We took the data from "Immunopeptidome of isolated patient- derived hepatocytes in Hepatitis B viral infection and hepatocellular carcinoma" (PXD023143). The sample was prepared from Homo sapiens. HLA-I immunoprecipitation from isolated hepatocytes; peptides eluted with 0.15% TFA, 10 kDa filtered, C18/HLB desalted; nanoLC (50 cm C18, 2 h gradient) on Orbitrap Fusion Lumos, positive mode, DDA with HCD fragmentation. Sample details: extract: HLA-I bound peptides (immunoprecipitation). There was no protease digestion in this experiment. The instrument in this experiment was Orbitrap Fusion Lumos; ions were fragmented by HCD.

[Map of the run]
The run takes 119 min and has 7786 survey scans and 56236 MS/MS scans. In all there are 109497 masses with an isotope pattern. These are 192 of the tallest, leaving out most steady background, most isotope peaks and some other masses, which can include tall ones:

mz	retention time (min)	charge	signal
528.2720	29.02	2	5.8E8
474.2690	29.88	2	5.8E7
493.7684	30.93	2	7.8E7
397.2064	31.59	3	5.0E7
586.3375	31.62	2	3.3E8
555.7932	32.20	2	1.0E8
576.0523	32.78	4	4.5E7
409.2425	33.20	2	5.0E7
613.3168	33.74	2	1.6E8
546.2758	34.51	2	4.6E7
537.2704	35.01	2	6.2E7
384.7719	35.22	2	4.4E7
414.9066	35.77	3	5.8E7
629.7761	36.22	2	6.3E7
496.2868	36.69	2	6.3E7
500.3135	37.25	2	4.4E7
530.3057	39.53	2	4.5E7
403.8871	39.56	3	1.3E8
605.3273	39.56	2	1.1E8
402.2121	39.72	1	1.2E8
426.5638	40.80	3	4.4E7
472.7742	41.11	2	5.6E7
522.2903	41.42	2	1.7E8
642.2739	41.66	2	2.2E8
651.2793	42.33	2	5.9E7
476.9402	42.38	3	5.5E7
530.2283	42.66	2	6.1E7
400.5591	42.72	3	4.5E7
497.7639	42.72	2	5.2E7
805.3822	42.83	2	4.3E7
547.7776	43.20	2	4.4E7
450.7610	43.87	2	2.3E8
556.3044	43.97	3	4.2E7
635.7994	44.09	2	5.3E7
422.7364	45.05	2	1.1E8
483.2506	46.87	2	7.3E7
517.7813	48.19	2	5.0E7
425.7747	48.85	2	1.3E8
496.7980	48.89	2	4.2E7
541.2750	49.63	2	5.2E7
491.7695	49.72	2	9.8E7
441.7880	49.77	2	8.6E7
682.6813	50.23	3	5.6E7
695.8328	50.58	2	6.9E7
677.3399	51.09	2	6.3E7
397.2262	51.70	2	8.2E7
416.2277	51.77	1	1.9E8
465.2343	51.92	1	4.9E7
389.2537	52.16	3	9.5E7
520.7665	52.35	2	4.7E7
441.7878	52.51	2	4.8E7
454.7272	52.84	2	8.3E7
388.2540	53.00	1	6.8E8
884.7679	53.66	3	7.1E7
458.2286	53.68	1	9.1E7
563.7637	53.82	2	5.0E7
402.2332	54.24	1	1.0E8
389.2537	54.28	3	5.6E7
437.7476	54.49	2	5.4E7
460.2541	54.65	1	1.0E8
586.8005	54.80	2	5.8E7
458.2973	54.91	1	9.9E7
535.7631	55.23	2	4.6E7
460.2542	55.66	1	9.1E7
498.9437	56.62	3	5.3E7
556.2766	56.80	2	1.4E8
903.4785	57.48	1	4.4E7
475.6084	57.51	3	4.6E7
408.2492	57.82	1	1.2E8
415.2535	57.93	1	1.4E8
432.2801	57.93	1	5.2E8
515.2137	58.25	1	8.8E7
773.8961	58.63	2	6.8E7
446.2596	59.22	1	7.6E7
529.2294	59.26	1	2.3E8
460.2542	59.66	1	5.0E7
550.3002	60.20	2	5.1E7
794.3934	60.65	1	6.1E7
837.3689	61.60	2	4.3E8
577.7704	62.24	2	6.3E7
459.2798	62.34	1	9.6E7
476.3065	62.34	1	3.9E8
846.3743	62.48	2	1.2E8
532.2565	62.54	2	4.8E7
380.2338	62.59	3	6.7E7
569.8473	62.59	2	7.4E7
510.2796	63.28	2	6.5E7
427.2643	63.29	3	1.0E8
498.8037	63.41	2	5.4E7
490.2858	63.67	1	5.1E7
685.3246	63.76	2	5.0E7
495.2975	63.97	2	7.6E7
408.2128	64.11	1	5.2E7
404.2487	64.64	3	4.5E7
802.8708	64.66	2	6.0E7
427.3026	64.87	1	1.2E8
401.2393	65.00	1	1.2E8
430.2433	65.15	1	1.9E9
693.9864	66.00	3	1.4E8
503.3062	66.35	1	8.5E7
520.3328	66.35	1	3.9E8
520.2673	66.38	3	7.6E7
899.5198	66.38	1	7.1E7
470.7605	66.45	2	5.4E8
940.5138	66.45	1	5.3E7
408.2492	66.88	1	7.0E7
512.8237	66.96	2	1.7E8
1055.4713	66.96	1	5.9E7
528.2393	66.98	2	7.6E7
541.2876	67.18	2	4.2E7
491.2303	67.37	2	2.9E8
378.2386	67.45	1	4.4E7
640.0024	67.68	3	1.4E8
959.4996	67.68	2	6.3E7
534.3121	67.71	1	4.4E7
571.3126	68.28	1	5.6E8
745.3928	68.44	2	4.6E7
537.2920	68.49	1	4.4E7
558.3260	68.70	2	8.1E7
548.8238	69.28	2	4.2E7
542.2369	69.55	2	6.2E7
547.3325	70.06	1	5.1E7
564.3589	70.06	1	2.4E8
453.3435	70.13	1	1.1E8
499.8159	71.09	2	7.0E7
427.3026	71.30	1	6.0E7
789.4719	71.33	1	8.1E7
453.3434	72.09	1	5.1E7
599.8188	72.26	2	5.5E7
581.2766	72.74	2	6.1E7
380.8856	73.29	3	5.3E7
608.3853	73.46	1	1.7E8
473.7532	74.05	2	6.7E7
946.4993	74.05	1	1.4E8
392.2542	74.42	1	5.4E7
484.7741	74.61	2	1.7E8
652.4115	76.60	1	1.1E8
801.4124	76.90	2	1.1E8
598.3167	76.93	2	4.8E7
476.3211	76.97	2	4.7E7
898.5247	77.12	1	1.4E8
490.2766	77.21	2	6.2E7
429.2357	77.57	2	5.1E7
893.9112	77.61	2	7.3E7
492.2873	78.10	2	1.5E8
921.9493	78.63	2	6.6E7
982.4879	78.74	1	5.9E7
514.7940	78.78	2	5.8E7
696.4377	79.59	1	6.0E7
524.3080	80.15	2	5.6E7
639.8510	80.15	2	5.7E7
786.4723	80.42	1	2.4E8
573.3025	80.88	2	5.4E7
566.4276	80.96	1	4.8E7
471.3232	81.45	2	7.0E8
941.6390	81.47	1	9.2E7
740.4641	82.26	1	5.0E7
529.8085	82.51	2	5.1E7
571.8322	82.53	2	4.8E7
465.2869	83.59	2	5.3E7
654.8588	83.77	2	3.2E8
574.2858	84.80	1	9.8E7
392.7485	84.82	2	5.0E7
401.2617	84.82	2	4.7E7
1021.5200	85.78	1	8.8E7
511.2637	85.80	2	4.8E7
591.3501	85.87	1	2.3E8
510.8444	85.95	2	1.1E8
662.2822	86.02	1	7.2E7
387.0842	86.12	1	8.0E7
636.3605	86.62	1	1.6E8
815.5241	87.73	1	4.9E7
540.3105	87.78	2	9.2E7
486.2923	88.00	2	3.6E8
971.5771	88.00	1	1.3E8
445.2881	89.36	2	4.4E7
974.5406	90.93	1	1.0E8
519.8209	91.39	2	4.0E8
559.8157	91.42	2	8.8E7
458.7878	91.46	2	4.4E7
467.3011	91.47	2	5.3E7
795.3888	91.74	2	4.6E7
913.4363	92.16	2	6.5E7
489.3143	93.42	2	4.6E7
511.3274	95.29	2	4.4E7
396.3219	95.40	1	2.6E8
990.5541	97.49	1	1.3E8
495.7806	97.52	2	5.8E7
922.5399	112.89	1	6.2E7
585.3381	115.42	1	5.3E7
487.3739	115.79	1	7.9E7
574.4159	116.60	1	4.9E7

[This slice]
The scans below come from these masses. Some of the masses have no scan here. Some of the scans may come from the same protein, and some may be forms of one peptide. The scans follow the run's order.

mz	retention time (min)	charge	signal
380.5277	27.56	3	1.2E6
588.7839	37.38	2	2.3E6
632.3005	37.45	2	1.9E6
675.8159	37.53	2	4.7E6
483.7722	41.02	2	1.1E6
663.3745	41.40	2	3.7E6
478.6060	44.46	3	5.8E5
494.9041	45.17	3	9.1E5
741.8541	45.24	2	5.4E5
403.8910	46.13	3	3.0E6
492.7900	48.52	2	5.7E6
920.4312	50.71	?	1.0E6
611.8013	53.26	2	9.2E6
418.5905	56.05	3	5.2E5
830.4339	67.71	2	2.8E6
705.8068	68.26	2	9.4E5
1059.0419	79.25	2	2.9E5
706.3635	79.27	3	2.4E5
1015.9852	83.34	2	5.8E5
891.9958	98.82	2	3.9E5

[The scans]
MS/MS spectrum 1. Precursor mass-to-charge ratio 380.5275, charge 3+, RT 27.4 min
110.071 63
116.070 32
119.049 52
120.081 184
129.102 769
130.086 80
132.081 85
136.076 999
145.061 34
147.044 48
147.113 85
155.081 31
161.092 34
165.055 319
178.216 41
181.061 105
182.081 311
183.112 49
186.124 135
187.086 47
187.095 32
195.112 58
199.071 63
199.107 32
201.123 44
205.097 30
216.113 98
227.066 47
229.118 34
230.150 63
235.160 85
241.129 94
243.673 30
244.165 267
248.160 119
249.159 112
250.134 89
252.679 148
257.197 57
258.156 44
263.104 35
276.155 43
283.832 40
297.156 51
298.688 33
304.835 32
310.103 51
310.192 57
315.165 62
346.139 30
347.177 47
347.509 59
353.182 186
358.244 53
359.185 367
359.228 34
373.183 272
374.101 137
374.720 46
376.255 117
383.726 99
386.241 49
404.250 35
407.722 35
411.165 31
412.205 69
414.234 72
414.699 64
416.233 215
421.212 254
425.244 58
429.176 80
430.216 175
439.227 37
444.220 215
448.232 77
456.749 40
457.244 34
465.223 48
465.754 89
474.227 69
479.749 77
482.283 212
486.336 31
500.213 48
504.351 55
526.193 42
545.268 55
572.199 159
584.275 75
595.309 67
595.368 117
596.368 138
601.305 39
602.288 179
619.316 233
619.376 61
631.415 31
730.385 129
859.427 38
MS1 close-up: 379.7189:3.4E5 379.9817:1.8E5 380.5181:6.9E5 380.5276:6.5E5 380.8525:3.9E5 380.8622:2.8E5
Ion assignments:
y(1): 182.081
y(5): 595.309
b(2): 258.156
b(3): 373.183
b(3)++: 187.095
b(4): 444.220
b(5): 545.268
b(6): 602.288
b(7): 730.385
b(8): 859.427
b(8)++: 430.216
b(9)++: 479.749
b(2)-NH3: 241.129
b(6)-H2O: 584.275
b(8)-H2O++: 421.212
internal-GKE-H2O: 297.156
internal-GKE: 315.165
internal-GKEV: 414.234
Y immonium: 136.076
Leading candidate: TRDATGKEVY
Conf.: 99%
Lower-ranked matches: n/a

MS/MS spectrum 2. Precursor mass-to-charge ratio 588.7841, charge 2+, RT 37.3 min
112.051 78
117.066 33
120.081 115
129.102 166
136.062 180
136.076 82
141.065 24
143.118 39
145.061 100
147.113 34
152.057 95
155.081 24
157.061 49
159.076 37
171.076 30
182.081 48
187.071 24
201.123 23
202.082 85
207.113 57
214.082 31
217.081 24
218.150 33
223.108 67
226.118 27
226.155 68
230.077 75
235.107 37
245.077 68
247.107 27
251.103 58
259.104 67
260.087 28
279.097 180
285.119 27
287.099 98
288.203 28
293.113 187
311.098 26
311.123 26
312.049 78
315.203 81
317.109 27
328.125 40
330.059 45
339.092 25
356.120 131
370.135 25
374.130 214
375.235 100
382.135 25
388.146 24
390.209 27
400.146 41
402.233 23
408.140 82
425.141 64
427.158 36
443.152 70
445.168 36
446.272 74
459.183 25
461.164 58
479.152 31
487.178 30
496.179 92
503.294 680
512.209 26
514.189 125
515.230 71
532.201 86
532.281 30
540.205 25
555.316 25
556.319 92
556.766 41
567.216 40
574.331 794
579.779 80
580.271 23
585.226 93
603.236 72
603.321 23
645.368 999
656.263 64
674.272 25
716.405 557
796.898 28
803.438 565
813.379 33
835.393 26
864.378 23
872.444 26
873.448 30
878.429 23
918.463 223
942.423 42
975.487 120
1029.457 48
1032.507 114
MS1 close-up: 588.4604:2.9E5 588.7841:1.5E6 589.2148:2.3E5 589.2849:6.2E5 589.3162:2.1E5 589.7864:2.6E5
Ion assignments:
y(2): 288.203
y(3): 375.235
y(4): 446.272
y(5): 503.294
y(6): 574.331
y(7): 645.368
y(8): 716.405
y(9): 803.438
y(10): 918.463
y(11): 975.487
y(12): 1032.507
b(2): 145.061
b(3): 202.082
b(4): 259.104
b(5): 374.130
b(6): 461.164
b(7): 532.201
b(8): 603.236
b(9): 674.272
y(6)-H2O: 556.319
b(5)-H2O: 356.120
b(6)-H2O: 443.152
b(7)-H2O: 514.189
b(8)-H2O: 585.226
b(9)-H2O: 656.263
a(2): 117.066
p-H2O++: 579.779
p-NH3++: 580.271
internal-SA-H2O: 141.065
internal-SA: 159.076
internal-GGD: 230.077
internal-GDS: 260.087
internal-GGGD: 287.099
internal-GGDS: 317.109
Leading candidate: SGGGDSAAAGASRL
Conf.: 99%
Lower-ranked matches: n/a

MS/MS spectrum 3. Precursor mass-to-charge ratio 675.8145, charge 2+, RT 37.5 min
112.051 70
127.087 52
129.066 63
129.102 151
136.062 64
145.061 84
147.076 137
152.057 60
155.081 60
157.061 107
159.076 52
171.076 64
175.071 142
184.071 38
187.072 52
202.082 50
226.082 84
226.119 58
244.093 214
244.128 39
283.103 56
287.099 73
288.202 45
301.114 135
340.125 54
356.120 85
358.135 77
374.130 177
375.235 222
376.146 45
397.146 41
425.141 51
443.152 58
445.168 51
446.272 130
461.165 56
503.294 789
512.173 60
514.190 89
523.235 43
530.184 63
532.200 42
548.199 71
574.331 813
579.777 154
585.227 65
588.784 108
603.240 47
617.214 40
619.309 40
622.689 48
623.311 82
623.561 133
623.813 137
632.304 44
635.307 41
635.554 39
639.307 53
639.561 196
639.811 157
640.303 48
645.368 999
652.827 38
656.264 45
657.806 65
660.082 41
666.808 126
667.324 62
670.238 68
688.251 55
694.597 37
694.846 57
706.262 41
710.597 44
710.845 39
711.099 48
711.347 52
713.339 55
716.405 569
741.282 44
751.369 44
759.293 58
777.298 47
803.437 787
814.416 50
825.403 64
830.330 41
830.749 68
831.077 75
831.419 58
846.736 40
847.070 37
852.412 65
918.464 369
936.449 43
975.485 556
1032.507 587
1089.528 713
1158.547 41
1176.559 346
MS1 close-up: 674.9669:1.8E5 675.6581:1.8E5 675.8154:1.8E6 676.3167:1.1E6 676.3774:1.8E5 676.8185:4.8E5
Relative to scan 2, the neutral mass is about 174.06 Da heavier. Recurring here: scan 2's y(5), y(6), y(7), y(8), y(9), y(10), y(11) and y(12). Shifted by that mass: scan 2's b(3) to 376.146 (b(5) here), b(5) to 548.199 (b(7) here), b(7) to 706.262 (b(9) here), b(8) to 777.298 (b(10) here).
Ion assignments:
y(2): 288.202
y(3): 375.235
y(4): 446.272
y(5): 503.294
y(6): 574.331
y(7): 645.368
y(8): 716.405
y(9): 803.437
y(10): 918.464
y(11): 975.485
y(12): 1032.507
y(13): 1089.528
y(14): 1176.559
y(14)++: 588.784
y(15)++: 632.304
b(2): 175.071
b(5): 376.146
b(7): 548.199
b(9): 706.262
b(10): 777.298
y(14)-H2O: 1158.547
y(14)-H2O++: 579.777
b(2)-H2O: 157.061
b(3)-H2O: 244.093
b(4)-H2O: 301.114
b(5)-H2O: 358.135
b(7)-H2O: 530.184
b(8)-H2O: 617.214
b(9)-H2O: 688.251
b(10)-H2O: 759.293
b(11)-H2O: 830.330
a(2): 147.076
p-H2O++: 666.808
internal-AG: 129.066
internal-SG: 145.061
internal-SA: 159.076
internal-SGG-H2O: 184.071
internal-SGG: 202.082
internal-GGGD: 287.099
Leading candidate: SSSGGGDSAAAGASRL
Conf.: 99%
Lower-ranked matches: n/a

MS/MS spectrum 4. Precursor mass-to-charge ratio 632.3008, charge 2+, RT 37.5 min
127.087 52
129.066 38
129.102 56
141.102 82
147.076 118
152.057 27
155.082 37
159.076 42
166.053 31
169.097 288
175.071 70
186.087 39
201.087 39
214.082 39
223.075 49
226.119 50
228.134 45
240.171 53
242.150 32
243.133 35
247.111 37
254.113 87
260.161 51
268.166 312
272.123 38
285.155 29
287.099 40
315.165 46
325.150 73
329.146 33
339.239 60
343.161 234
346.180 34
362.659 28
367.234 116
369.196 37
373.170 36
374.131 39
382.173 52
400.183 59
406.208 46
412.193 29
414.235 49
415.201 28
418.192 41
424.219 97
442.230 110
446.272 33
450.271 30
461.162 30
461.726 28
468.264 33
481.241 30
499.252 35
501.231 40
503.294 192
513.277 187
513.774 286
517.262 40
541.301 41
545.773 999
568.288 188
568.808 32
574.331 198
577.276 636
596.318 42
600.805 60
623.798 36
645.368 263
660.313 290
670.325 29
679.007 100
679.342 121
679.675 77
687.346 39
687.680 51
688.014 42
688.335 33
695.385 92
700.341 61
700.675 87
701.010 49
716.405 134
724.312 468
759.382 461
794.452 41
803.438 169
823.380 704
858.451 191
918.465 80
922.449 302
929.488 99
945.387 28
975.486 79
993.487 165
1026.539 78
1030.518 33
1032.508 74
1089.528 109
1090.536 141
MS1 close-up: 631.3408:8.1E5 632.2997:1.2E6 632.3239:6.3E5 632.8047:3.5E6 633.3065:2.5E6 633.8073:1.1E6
Relative to scan 3, the neutral mass is about 87.03 Da lighter. Recurring here: that scan's y(6), y(7), y(8), y(9), y(10), y(11), y(12) and y(13). Moved by the same mass: that scan's b(7) to 461.162 (b(6) here).
Ion assignments:
y(4): 446.272
y(5): 503.294
y(6): 574.331
y(7): 645.368
y(8): 716.405
y(9): 803.438
y(10): 918.465
y(11): 975.486
y(12): 1032.508
y(13): 1089.528
b(2): 175.071
b(6): 461.162
b(3)-H2O: 214.082
a(2): 147.076
y(13) M+1: 1090.536
Leading candidate: SSGGGDSAAAGASRL
Conf.: 90%
Lower-ranked matches: n/a

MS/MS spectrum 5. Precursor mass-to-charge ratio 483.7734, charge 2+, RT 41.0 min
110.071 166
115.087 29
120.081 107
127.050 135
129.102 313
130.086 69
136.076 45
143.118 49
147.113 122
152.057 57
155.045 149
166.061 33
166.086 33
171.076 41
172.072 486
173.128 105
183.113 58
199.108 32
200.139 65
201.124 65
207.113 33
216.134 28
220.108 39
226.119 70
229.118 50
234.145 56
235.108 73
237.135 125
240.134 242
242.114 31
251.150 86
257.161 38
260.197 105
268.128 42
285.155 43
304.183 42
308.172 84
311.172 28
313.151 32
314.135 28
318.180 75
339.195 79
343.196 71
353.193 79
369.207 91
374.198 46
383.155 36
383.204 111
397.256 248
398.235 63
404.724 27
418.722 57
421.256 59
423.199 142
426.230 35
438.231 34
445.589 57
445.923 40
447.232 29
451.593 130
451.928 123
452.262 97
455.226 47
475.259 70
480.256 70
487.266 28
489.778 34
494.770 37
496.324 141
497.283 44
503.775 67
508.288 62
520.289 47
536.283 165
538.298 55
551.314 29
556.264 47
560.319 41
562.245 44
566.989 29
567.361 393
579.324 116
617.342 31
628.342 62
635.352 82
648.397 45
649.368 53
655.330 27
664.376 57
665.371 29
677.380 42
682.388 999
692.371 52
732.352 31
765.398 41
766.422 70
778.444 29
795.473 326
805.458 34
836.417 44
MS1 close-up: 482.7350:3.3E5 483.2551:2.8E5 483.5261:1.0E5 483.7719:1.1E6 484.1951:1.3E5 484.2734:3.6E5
Ion assignments:
y(1): 147.113
y(2): 260.197
y(3): 397.256
y(4): 496.324
y(5): 567.361
y(6): 682.388
y(7): 795.473
b(2): 172.072
b(3): 285.155
y(1)-H2O: 129.102
y(1)-NH3: 130.086
y(6)-H2O: 664.376
y(7)-NH3: 778.444
b(2)-NH3: 155.045
b(3)-NH3: 268.128
b(4)-NH3: 383.155
a(3): 257.161
p-NH3++: 475.259
internal-ID-CO: 201.124
internal-ID: 229.118
internal-VH: 237.135
internal-HL: 251.150
internal-AVH: 308.172
internal-AVHL: 421.256
internal-DAVH: 423.199
H immonium: 110.071
Leading candidate: GNIDAVHLK
Conf.: 99%
Lower-ranked matches: n/a

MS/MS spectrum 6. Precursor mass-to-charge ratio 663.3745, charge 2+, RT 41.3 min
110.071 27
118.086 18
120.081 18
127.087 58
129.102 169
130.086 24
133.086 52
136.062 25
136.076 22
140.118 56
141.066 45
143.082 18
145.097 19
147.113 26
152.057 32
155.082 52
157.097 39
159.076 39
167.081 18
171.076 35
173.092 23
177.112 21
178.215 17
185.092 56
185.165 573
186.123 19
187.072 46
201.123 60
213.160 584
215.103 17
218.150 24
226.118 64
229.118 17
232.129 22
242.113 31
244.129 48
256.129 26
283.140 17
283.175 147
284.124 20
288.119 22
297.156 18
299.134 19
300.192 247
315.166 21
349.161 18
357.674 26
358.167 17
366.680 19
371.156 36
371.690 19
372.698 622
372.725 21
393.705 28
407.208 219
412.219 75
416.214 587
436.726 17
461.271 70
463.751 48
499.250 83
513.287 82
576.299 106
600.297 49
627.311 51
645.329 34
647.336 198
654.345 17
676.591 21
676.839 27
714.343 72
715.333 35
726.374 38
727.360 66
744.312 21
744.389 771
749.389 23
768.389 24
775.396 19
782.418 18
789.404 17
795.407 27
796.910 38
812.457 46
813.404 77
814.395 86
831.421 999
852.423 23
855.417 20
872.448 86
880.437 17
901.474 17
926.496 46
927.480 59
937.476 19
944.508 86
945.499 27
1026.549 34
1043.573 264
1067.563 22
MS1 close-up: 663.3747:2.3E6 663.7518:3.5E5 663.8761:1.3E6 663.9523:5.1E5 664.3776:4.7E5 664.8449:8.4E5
Ion assignments: no ion series assigned
Leading candidate: no peptide assigned

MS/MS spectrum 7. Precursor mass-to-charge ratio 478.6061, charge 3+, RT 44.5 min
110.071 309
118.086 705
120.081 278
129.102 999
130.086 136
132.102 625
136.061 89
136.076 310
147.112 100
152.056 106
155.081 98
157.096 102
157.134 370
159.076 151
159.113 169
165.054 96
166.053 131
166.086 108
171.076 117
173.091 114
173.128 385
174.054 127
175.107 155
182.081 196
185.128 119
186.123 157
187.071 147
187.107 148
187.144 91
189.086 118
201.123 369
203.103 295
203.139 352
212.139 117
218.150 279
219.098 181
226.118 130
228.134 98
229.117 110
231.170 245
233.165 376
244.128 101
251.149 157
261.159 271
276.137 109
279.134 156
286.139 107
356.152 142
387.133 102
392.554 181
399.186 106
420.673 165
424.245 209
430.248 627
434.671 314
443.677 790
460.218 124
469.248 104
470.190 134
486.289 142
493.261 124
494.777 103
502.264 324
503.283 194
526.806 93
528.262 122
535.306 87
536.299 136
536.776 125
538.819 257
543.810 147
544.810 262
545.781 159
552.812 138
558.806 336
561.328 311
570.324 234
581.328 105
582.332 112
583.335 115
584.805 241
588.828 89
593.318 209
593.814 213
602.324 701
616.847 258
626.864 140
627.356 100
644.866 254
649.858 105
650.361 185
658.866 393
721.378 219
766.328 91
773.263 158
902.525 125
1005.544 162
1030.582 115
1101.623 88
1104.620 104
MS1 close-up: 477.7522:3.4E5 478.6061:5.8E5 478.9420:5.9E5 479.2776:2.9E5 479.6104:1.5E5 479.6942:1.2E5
Ion assignments:
y(1): 118.086
y(2): 231.170
y(9): 1030.582
b(2): 276.137
b(8)++: 502.264
b(9)++: 558.806
b(10)++: 602.324
b(11)++: 658.866
b(2)-CH4SO: 212.139
b(8)-H2O++: 493.261
b(10)-H2O++: 593.318
b(10)-NH3++: 593.814
b(11)-H2O++: 649.858
Leading candidate: M(+15.99)KKLENKDISLV
Conf.: 95%
Lower-ranked matches: n/a

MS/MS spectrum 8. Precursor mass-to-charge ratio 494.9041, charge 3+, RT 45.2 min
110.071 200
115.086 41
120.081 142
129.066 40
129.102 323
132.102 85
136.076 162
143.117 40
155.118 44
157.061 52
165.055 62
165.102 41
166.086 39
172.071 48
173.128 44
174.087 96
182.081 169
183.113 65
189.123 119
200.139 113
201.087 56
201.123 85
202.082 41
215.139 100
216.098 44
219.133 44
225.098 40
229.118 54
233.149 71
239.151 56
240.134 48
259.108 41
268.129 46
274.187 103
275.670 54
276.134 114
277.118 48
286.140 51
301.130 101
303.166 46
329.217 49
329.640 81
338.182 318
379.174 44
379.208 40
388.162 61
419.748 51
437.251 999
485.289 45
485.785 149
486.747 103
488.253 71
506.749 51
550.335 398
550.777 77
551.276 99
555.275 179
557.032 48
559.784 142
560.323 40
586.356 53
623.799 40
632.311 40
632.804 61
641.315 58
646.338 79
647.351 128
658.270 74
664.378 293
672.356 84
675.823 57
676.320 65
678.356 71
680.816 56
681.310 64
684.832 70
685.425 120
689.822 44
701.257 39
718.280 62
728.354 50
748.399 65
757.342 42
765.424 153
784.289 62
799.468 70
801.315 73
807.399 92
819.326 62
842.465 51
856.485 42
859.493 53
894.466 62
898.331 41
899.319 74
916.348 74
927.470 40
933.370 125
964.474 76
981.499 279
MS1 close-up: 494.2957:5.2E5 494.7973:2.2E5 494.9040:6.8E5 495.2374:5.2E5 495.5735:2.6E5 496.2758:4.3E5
Ion assignments:
y(1): 182.081
y(2): 338.182
y(3): 437.251
y(4): 550.335
y(4)++: 275.670
y(5): 664.378
y(6): 765.424
y(7): 894.466
y(8): 981.499
y(9)++: 559.784
y(10)++: 641.315
y(11)++: 684.832
b(2): 202.082
b(6): 718.280
b(7): 819.326
b(8): 933.370
y(5)-NH3: 647.351
y(6)-NH3: 748.399
y(8)-NH3: 964.474
y(9)-H2O++: 550.777
y(10)-H2O++: 632.311
y(10)-NH3++: 632.804
y(11)-H2O++: 675.823
y(11)-NH3++: 676.320
b(6)-NH3: 701.257
b(7)-H2O: 801.315
b(8)-NH3: 916.348
a(2): 174.087
internal-TN: 216.098
internal-HS: 225.098
internal-YH: 301.130
internal-SYH: 388.162
H immonium: 110.071
Y immonium: 136.076
y(9)-H2O++ M+1: 551.276
Leading candidate: NSYHSETNIVRY
Conf.: 99%
Lower-ranked matches: n/a
Probably co-isolated: KTKDIVNGL, 2+, precursor 494.30. Ions: y(1) 132.102, y(2) 189.123, y(3) 303.166, b(5) 586.356, b(6) 685.425, b(7) 799.468, b(8) 856.485, y(8) 859.493

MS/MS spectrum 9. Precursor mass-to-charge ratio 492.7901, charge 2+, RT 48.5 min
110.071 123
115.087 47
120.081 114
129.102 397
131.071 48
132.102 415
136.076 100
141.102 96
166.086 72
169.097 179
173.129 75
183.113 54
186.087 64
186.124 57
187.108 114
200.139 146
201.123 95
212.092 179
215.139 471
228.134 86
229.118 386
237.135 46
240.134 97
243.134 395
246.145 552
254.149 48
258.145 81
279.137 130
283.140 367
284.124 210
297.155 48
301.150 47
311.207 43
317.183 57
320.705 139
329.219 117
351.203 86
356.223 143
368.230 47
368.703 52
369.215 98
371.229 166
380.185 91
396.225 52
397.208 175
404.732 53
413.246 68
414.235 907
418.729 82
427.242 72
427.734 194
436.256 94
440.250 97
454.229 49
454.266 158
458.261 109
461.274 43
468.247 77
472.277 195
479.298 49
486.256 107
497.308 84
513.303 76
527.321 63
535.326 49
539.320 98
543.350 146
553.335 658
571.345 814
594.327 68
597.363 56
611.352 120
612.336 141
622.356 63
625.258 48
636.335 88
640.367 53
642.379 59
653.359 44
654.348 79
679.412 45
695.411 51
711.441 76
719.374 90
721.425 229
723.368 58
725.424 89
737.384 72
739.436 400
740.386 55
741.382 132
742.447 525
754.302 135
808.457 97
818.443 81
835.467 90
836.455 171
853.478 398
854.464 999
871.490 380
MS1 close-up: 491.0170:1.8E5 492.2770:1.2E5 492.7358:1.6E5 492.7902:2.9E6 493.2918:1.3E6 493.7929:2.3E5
Ion assignments:
y(1): 132.102
y(2): 246.145
y(3): 317.183
y(4): 414.235
y(5): 513.303
y(7): 742.447
y(8): 871.490
b(2): 243.134
b(3): 371.229
b(4): 472.277
b(5): 571.345
b(7): 739.436
b(8): 853.478
b(8)++: 427.242
y(2)-H2O: 228.134
y(2)-NH3: 229.118
y(4)-H2O: 396.225
y(4)-NH3: 397.208
y(7)-NH3: 725.424
y(8)-NH3: 854.464
y(8)-NH3++: 427.734
b(4)-H2O: 454.266
b(5)-H2O: 553.335
b(7)-H2O: 721.425
b(8)-H2O: 835.467
b(8)-NH3: 836.455
b(8)-NH3++: 418.729
a(2): 215.139
a(5): 543.350
a(7): 711.441
internal-PA-CO: 141.102
internal-PA: 169.097
internal-TV-CO: 173.129
internal-TV-H2O: 183.113
internal-AN: 186.087
internal-TV: 201.123
internal-EK-H2O: 240.134
internal-EK: 258.145
internal-PAN: 283.140
internal-KTV-H2O: 311.207
internal-KTV: 329.219
internal-TVPA: 369.215
internal-EKTV: 458.261
Leading candidate: IEKTVPANI
Conf.: 99%
Lower-ranked matches: n/a

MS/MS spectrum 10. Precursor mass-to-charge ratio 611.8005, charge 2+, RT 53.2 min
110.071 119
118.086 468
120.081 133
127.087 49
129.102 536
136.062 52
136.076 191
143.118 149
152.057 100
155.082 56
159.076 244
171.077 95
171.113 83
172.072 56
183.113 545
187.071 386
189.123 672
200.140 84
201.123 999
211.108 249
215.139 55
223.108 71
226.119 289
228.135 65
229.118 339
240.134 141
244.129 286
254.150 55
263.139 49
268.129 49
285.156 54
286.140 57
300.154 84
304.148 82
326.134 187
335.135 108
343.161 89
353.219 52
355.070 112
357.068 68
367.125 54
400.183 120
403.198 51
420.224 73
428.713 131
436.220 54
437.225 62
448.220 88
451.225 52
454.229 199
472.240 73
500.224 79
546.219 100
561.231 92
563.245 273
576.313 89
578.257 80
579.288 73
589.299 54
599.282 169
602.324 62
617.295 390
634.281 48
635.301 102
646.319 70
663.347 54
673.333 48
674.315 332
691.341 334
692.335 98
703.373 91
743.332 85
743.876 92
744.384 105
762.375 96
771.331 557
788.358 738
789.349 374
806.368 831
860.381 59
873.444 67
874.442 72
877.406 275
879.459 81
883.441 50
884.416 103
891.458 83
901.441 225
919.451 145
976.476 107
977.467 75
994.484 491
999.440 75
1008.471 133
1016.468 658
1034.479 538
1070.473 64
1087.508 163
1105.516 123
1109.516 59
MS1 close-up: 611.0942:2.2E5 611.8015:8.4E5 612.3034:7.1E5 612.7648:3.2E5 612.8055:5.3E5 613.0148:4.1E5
Ion assignments:
y(1): 118.086
y(2): 189.123
y(3): 304.148
y(8): 879.459
y(9): 994.484
b(2): 229.118
b(4): 472.240
b(5): 635.301
b(7): 806.368
b(8): 919.451
b(9): 1034.479
b(10): 1105.516
y(2)-H2O: 171.113
y(3)-H2O: 286.140
y(9)-H2O: 976.476
b(2)-H2O: 211.108
b(3)-H2O: 326.134
b(4)-H2O: 454.229
b(5)-H2O: 617.295
b(6)-H2O: 674.315
b(7)-H2O: 788.358
b(8)-H2O: 901.441
b(8)-H2O++: 451.225
b(9)-H2O: 1016.468
b(10)-H2O: 1087.508
a(2): 201.123
a(8): 891.458
internal-DA-CO: 159.076
internal-GN: 172.072
internal-DA: 187.071
internal-NI-CO: 200.140
internal-NI: 228.135
internal-DK: 244.129
internal-GNI: 285.156
internal-IDA: 300.154
internal-YGN: 335.135
internal-NID: 343.161
internal-GNID: 400.183
internal-YGNI: 448.220
Y immonium: 136.076
Leading candidate: EVDKYGNIDAV
Conf.: 99%
Lower-ranked matches: n/a

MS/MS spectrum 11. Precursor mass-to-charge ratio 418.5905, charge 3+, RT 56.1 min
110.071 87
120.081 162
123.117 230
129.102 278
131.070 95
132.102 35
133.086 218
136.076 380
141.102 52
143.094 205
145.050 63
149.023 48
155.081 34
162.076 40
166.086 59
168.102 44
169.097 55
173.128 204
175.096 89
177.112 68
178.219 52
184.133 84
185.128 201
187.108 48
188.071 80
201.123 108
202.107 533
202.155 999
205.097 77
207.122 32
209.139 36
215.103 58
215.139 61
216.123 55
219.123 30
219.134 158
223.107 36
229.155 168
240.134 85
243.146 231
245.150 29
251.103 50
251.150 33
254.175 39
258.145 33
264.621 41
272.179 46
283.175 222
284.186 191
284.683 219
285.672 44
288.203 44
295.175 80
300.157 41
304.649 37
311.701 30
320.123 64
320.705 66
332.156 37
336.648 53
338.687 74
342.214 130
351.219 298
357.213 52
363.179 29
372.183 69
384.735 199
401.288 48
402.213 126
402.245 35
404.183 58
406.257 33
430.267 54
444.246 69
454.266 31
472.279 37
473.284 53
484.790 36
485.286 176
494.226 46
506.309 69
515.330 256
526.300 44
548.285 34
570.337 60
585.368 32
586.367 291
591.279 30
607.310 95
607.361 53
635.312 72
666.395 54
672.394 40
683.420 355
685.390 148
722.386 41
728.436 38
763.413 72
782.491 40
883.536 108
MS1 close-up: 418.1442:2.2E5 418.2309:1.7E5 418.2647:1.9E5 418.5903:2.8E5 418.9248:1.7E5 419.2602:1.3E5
Relative to scan 9, this peptide measures about 269.18 Da heavier. The peaks in common include scan 9's b(4) and y(1). Shifted by that mass: scan 9's y(2) to 515.330 (y(4) here), y(3) to 586.367 (y(5) here), y(4) to 683.420 (y(6) here), y(5) to 782.491 (y(7) here).
Ion assignments:
y(1): 132.102
y(2): 288.203
y(3): 401.288
y(4): 515.330
y(5): 586.367
y(6): 683.420
y(6)++: 342.214
y(7): 782.491
y(8): 883.536
b(4): 472.279
y(6)-NH3: 666.395
b(3)-H2O++: 177.112
b(4)-H2O: 454.266
a(2): 215.139
Leading candidate: IEKTVPANIRL
Conf.: 90%
Lower-ranked matches: n/a

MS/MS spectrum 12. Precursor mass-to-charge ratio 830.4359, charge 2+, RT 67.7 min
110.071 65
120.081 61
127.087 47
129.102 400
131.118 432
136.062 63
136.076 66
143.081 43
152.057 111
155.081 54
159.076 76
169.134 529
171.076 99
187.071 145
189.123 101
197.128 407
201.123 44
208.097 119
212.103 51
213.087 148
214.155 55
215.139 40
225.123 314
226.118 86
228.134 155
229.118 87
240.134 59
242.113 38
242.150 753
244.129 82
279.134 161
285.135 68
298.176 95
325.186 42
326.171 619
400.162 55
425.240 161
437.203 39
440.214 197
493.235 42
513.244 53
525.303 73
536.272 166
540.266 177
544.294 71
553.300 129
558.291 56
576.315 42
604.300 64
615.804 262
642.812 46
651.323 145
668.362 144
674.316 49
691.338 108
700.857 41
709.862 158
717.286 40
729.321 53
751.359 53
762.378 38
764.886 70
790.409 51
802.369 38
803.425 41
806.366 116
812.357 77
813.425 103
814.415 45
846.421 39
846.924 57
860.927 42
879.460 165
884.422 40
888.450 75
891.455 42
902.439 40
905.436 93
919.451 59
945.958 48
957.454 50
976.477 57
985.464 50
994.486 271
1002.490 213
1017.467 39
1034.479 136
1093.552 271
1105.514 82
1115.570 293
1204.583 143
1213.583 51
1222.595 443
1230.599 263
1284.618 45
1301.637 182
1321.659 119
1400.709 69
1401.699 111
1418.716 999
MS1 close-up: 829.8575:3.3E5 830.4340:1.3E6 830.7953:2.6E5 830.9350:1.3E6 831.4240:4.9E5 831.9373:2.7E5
Relative to scan 10, the neutral mass is about 437.27 Da heavier. Shared peaks include scan 10's y(2), y(8) and y(9).
Ion assignments:
y(2): 189.123
y(7): 751.359
y(8): 879.460
y(9): 994.486
y(10): 1093.552
y(11): 1222.595
y(12): 1321.659
y(13): 1418.716
y(13)++: 709.862
b(2): 242.150
y(9)-H2O: 976.477
y(11)-H2O: 1204.583
y(13)-H2O: 1400.709
y(13)-NH3: 1401.699
y(13)-H2O++: 700.857
y(14)-H2O++: 764.886
b(2)-NH3: 225.123
a(2): 214.155
internal-QPV: 325.186
internal-PVE: 326.171
internal-PVEV: 425.240
internal-PVEVD: 540.266
internal-PVEVDK: 668.362
Y immonium: 136.076
Leading candidate: IQPVEVDKYGNIDAV
Conf.: 99%
Lower-ranked matches: n/a

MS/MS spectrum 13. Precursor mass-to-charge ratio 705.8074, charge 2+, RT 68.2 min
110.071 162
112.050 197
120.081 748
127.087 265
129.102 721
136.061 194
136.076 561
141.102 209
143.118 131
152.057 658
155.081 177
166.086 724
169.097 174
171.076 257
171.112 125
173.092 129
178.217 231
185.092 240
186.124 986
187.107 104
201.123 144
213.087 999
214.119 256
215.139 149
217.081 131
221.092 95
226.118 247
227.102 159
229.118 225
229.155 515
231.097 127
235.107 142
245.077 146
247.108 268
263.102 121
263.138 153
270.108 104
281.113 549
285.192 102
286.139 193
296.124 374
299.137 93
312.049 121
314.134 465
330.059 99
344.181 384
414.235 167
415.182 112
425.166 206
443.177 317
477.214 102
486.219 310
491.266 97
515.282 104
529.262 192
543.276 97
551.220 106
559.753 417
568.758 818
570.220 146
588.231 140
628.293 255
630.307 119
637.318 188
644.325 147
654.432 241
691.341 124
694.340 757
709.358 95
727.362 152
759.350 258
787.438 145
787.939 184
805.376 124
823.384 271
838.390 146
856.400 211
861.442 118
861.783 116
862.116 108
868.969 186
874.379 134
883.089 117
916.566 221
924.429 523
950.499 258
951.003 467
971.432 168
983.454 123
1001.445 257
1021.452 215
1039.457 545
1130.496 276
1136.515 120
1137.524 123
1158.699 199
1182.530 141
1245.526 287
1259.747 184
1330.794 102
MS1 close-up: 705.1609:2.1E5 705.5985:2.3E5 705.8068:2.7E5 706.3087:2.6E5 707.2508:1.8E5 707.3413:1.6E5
Ion assignments:
y(1): 166.086
y(2): 281.113
y(5): 637.318
y(6): 694.340
y(7): 823.384
y(8): 924.429
y(9): 1039.457
y(10): 1136.515
y(10)++: 568.758
b(5): 588.231
b(10): 1130.496
b(11): 1245.526
y(2)-H2O: 263.102
y(7)-H2O: 805.376
y(9)-H2O: 1021.452
y(10)-H2O++: 559.753
b(5)-H2O: 570.220
b(9)-H2O: 983.454
a(2): 247.108
internal-GKV: 285.192
internal-PDT-H2O: 296.124
internal-PDT: 314.134
internal-EGKV: 414.235
internal-PDTE: 443.177
internal-PDTEGK: 628.293
F immonium: 120.081
Y immonium: 136.076
y(10) M+1: 1137.524
Leading candidate: (-17.03)-QYPDTEGKVEDF
Conf.: 99%
Lower-ranked matches: n/a

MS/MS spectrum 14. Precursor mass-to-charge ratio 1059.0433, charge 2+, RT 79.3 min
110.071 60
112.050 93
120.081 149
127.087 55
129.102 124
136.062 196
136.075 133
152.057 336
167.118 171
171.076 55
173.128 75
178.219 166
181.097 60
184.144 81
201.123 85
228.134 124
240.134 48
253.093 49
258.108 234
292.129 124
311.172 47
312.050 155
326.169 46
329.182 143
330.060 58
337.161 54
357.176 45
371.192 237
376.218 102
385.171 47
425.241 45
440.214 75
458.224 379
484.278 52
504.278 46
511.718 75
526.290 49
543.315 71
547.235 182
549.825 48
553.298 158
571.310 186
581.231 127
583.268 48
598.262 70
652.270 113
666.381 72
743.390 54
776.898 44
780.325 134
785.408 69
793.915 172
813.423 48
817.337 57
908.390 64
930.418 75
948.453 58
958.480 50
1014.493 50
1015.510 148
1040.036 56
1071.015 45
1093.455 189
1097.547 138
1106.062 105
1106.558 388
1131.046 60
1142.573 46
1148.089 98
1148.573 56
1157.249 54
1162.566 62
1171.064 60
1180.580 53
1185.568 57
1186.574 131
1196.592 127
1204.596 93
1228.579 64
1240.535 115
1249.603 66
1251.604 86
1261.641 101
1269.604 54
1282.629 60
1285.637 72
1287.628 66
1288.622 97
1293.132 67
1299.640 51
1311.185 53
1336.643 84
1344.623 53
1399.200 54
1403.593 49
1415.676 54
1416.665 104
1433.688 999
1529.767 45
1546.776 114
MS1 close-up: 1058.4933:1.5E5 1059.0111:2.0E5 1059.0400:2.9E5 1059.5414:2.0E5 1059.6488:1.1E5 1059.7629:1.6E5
Ion assignments:
y(3): 376.218
y(4): 504.278
y(8): 958.480
y(9): 1015.510
y(10): 1162.566
y(11): 1249.603
y(12): 1336.643
y(13): 1433.688
y(14): 1546.776
b(2): 201.123
b(3): 329.182
b(4): 458.224
b(5): 571.310
y(13)-H2O: 1415.676
y(13)-NH3: 1416.665
b(3)-H2O: 311.172
b(4)-H2O: 440.214
b(5)-H2O: 553.298
b(6)-H2O: 666.381
b(11)-NH3: 1142.573
a(2): 173.128
a(5): 543.315
internal-SFG: 292.129
internal-VQE: 357.176
internal-QEL: 371.192
internal-QELL: 484.278
internal-PEDLQ: 583.268
F immonium: 120.081
Leading candidate: TVQELLPSSFGPEDLQKTQ
Conf.: 99%
Lower-ranked matches: n/a

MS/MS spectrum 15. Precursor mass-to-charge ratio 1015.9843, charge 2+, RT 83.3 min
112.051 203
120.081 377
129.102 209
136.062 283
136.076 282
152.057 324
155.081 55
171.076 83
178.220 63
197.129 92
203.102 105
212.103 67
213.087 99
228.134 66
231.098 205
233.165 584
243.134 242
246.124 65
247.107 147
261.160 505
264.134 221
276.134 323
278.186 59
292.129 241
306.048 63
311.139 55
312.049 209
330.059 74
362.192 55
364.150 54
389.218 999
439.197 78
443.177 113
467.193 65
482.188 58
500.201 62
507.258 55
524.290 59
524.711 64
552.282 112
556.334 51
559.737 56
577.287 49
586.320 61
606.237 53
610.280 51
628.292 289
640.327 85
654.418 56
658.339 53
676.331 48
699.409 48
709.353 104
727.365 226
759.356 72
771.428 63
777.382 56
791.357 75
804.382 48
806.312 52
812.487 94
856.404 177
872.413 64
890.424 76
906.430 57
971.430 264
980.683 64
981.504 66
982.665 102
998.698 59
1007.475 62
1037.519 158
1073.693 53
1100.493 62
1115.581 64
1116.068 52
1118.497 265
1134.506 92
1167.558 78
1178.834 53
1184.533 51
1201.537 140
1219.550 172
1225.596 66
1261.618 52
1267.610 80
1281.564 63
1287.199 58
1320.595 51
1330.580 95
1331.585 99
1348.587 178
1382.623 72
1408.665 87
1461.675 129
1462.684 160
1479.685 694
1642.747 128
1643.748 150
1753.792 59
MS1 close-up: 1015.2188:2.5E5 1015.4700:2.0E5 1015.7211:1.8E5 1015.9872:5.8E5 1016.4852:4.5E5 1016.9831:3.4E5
Ion assignments:
y(3): 362.192
y(9): 1037.519
y(11): 1267.610
y(12): 1382.623
y(13): 1479.685
y(14): 1642.747
b(2): 261.160
b(3): 389.218
b(4): 552.282
y(2)-H2O: 243.134
y(13)-H2O: 1461.675
b(11)-NH3: 1261.618
b(15)-NH3: 1753.792
a(2): 233.165
a(4): 524.290
p-NH3++: 1007.475
internal-DFT: 364.150
internal-FQY: 439.197
internal-PDTE: 443.177
internal-PDTEG: 500.201
internal-PDTEGK: 628.292
F immonium: 120.081
Y immonium: 136.076
y(13)-H2O M+1: 1462.684
y(14) M+1: 1643.748
Leading candidate: LFQYPDTEGKVEDFTEL
Conf.: 90%
Lower-ranked matches: n/a

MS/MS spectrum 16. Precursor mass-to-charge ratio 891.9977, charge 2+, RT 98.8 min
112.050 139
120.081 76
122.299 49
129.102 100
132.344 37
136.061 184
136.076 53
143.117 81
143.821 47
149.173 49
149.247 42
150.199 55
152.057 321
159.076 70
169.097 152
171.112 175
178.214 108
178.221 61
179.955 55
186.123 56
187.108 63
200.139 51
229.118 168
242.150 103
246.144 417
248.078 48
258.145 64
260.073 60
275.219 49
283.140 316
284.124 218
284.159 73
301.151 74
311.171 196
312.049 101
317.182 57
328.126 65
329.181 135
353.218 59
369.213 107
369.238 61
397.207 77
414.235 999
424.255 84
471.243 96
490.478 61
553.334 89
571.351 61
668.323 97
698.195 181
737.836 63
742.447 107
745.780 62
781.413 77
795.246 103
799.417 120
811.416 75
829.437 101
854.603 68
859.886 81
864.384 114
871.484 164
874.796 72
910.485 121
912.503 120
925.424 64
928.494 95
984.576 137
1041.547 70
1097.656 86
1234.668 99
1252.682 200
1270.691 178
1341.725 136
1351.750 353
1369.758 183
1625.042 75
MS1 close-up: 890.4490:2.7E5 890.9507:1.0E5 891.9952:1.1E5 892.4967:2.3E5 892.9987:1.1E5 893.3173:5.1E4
Against scan 9, the neutral mass is about 798.42 Da heavier. The peaks in common include that scan's y(2), y(3), y(4), y(7) and y(8). Moved by the same mass: scan 9's b(2) to 1041.547 (b(10) here), b(4) to 1270.691 (b(12) here), b(5) to 1369.758 (b(13) here).
Ion assignments:
y(2): 246.144
y(3): 317.182
y(4): 414.235
y(7): 742.447
y(8): 871.484
y(9): 984.576
y(10): 1097.656
y(12): 1341.725
b(2): 171.112
b(3): 242.150
b(4): 329.181
b(8): 799.417
b(9): 912.503
b(10): 1041.547
b(12): 1270.691
b(13): 1369.758
y(2)-NH3: 229.118
y(4)-NH3: 397.207
b(4)-H2O: 311.171
b(5)-H2O: 424.255
b(7)-H2O: 668.323
b(8)-H2O: 781.413
b(12)-H2O: 1252.682
b(13)-H2O: 1351.750
a(2): 143.117
internal-AS: 159.076
internal-PA: 169.097
internal-EK: 258.145
internal-PAN: 283.140
internal-TVPA: 369.213
internal-IDEL: 471.243
Leading candidate: GLASIDELIEKTVPANI
Conf.: 99%
Lower-ranked matches: n/a

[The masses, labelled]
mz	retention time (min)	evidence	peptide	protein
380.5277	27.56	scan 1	TRDATGKEVY	GLDC
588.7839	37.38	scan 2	SGGGDSAAAGASRL	GLDC
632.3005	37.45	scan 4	SSGGGDSAAAGASRL	GLDC
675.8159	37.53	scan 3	SSSGGGDSAAAGASRL	GLDC
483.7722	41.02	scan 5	GNIDAVHLK	GLDC
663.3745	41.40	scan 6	not assigned	-
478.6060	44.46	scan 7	M(+15.99)KKLENKDISLV	GLDC
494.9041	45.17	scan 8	NSYHSETNIVRY	GLDC
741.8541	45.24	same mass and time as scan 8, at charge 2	NSYHSETNIVRY	GLDC
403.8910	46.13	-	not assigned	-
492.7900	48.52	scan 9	IEKTVPANI	GLDC
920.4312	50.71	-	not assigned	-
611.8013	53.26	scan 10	EVDKYGNIDAV	GLDC
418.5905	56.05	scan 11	IEKTVPANIRL	GLDC
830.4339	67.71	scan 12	IQPVEVDKYGNIDAV	GLDC
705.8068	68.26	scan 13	(-17.03)-QYPDTEGKVEDF	GLDC
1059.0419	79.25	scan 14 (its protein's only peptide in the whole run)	TVQELLPSSFGPEDLQKTQ	CDA (rests on one peptide)
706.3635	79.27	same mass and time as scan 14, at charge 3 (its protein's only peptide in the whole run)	TVQELLPSSFGPEDLQKTQ	CDA (rests on one peptide)
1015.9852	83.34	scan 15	LFQYPDTEGKVEDFTEL	GLDC
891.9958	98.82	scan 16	GLASIDELIEKTVPANI	GLDC

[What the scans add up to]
- Scans 1, 2, 3, 4, 5, 7, 8, 9, 10, 11, 12, 13, 15 and 16: 14 peptides of Glycine dehydrogenase (decarboxylating), mitochondrial (GLDC, P23378). These scans cover residues 37-52, 83-101, 263-279, 352-361, 526-549 and 665-682 of its 1020 residues.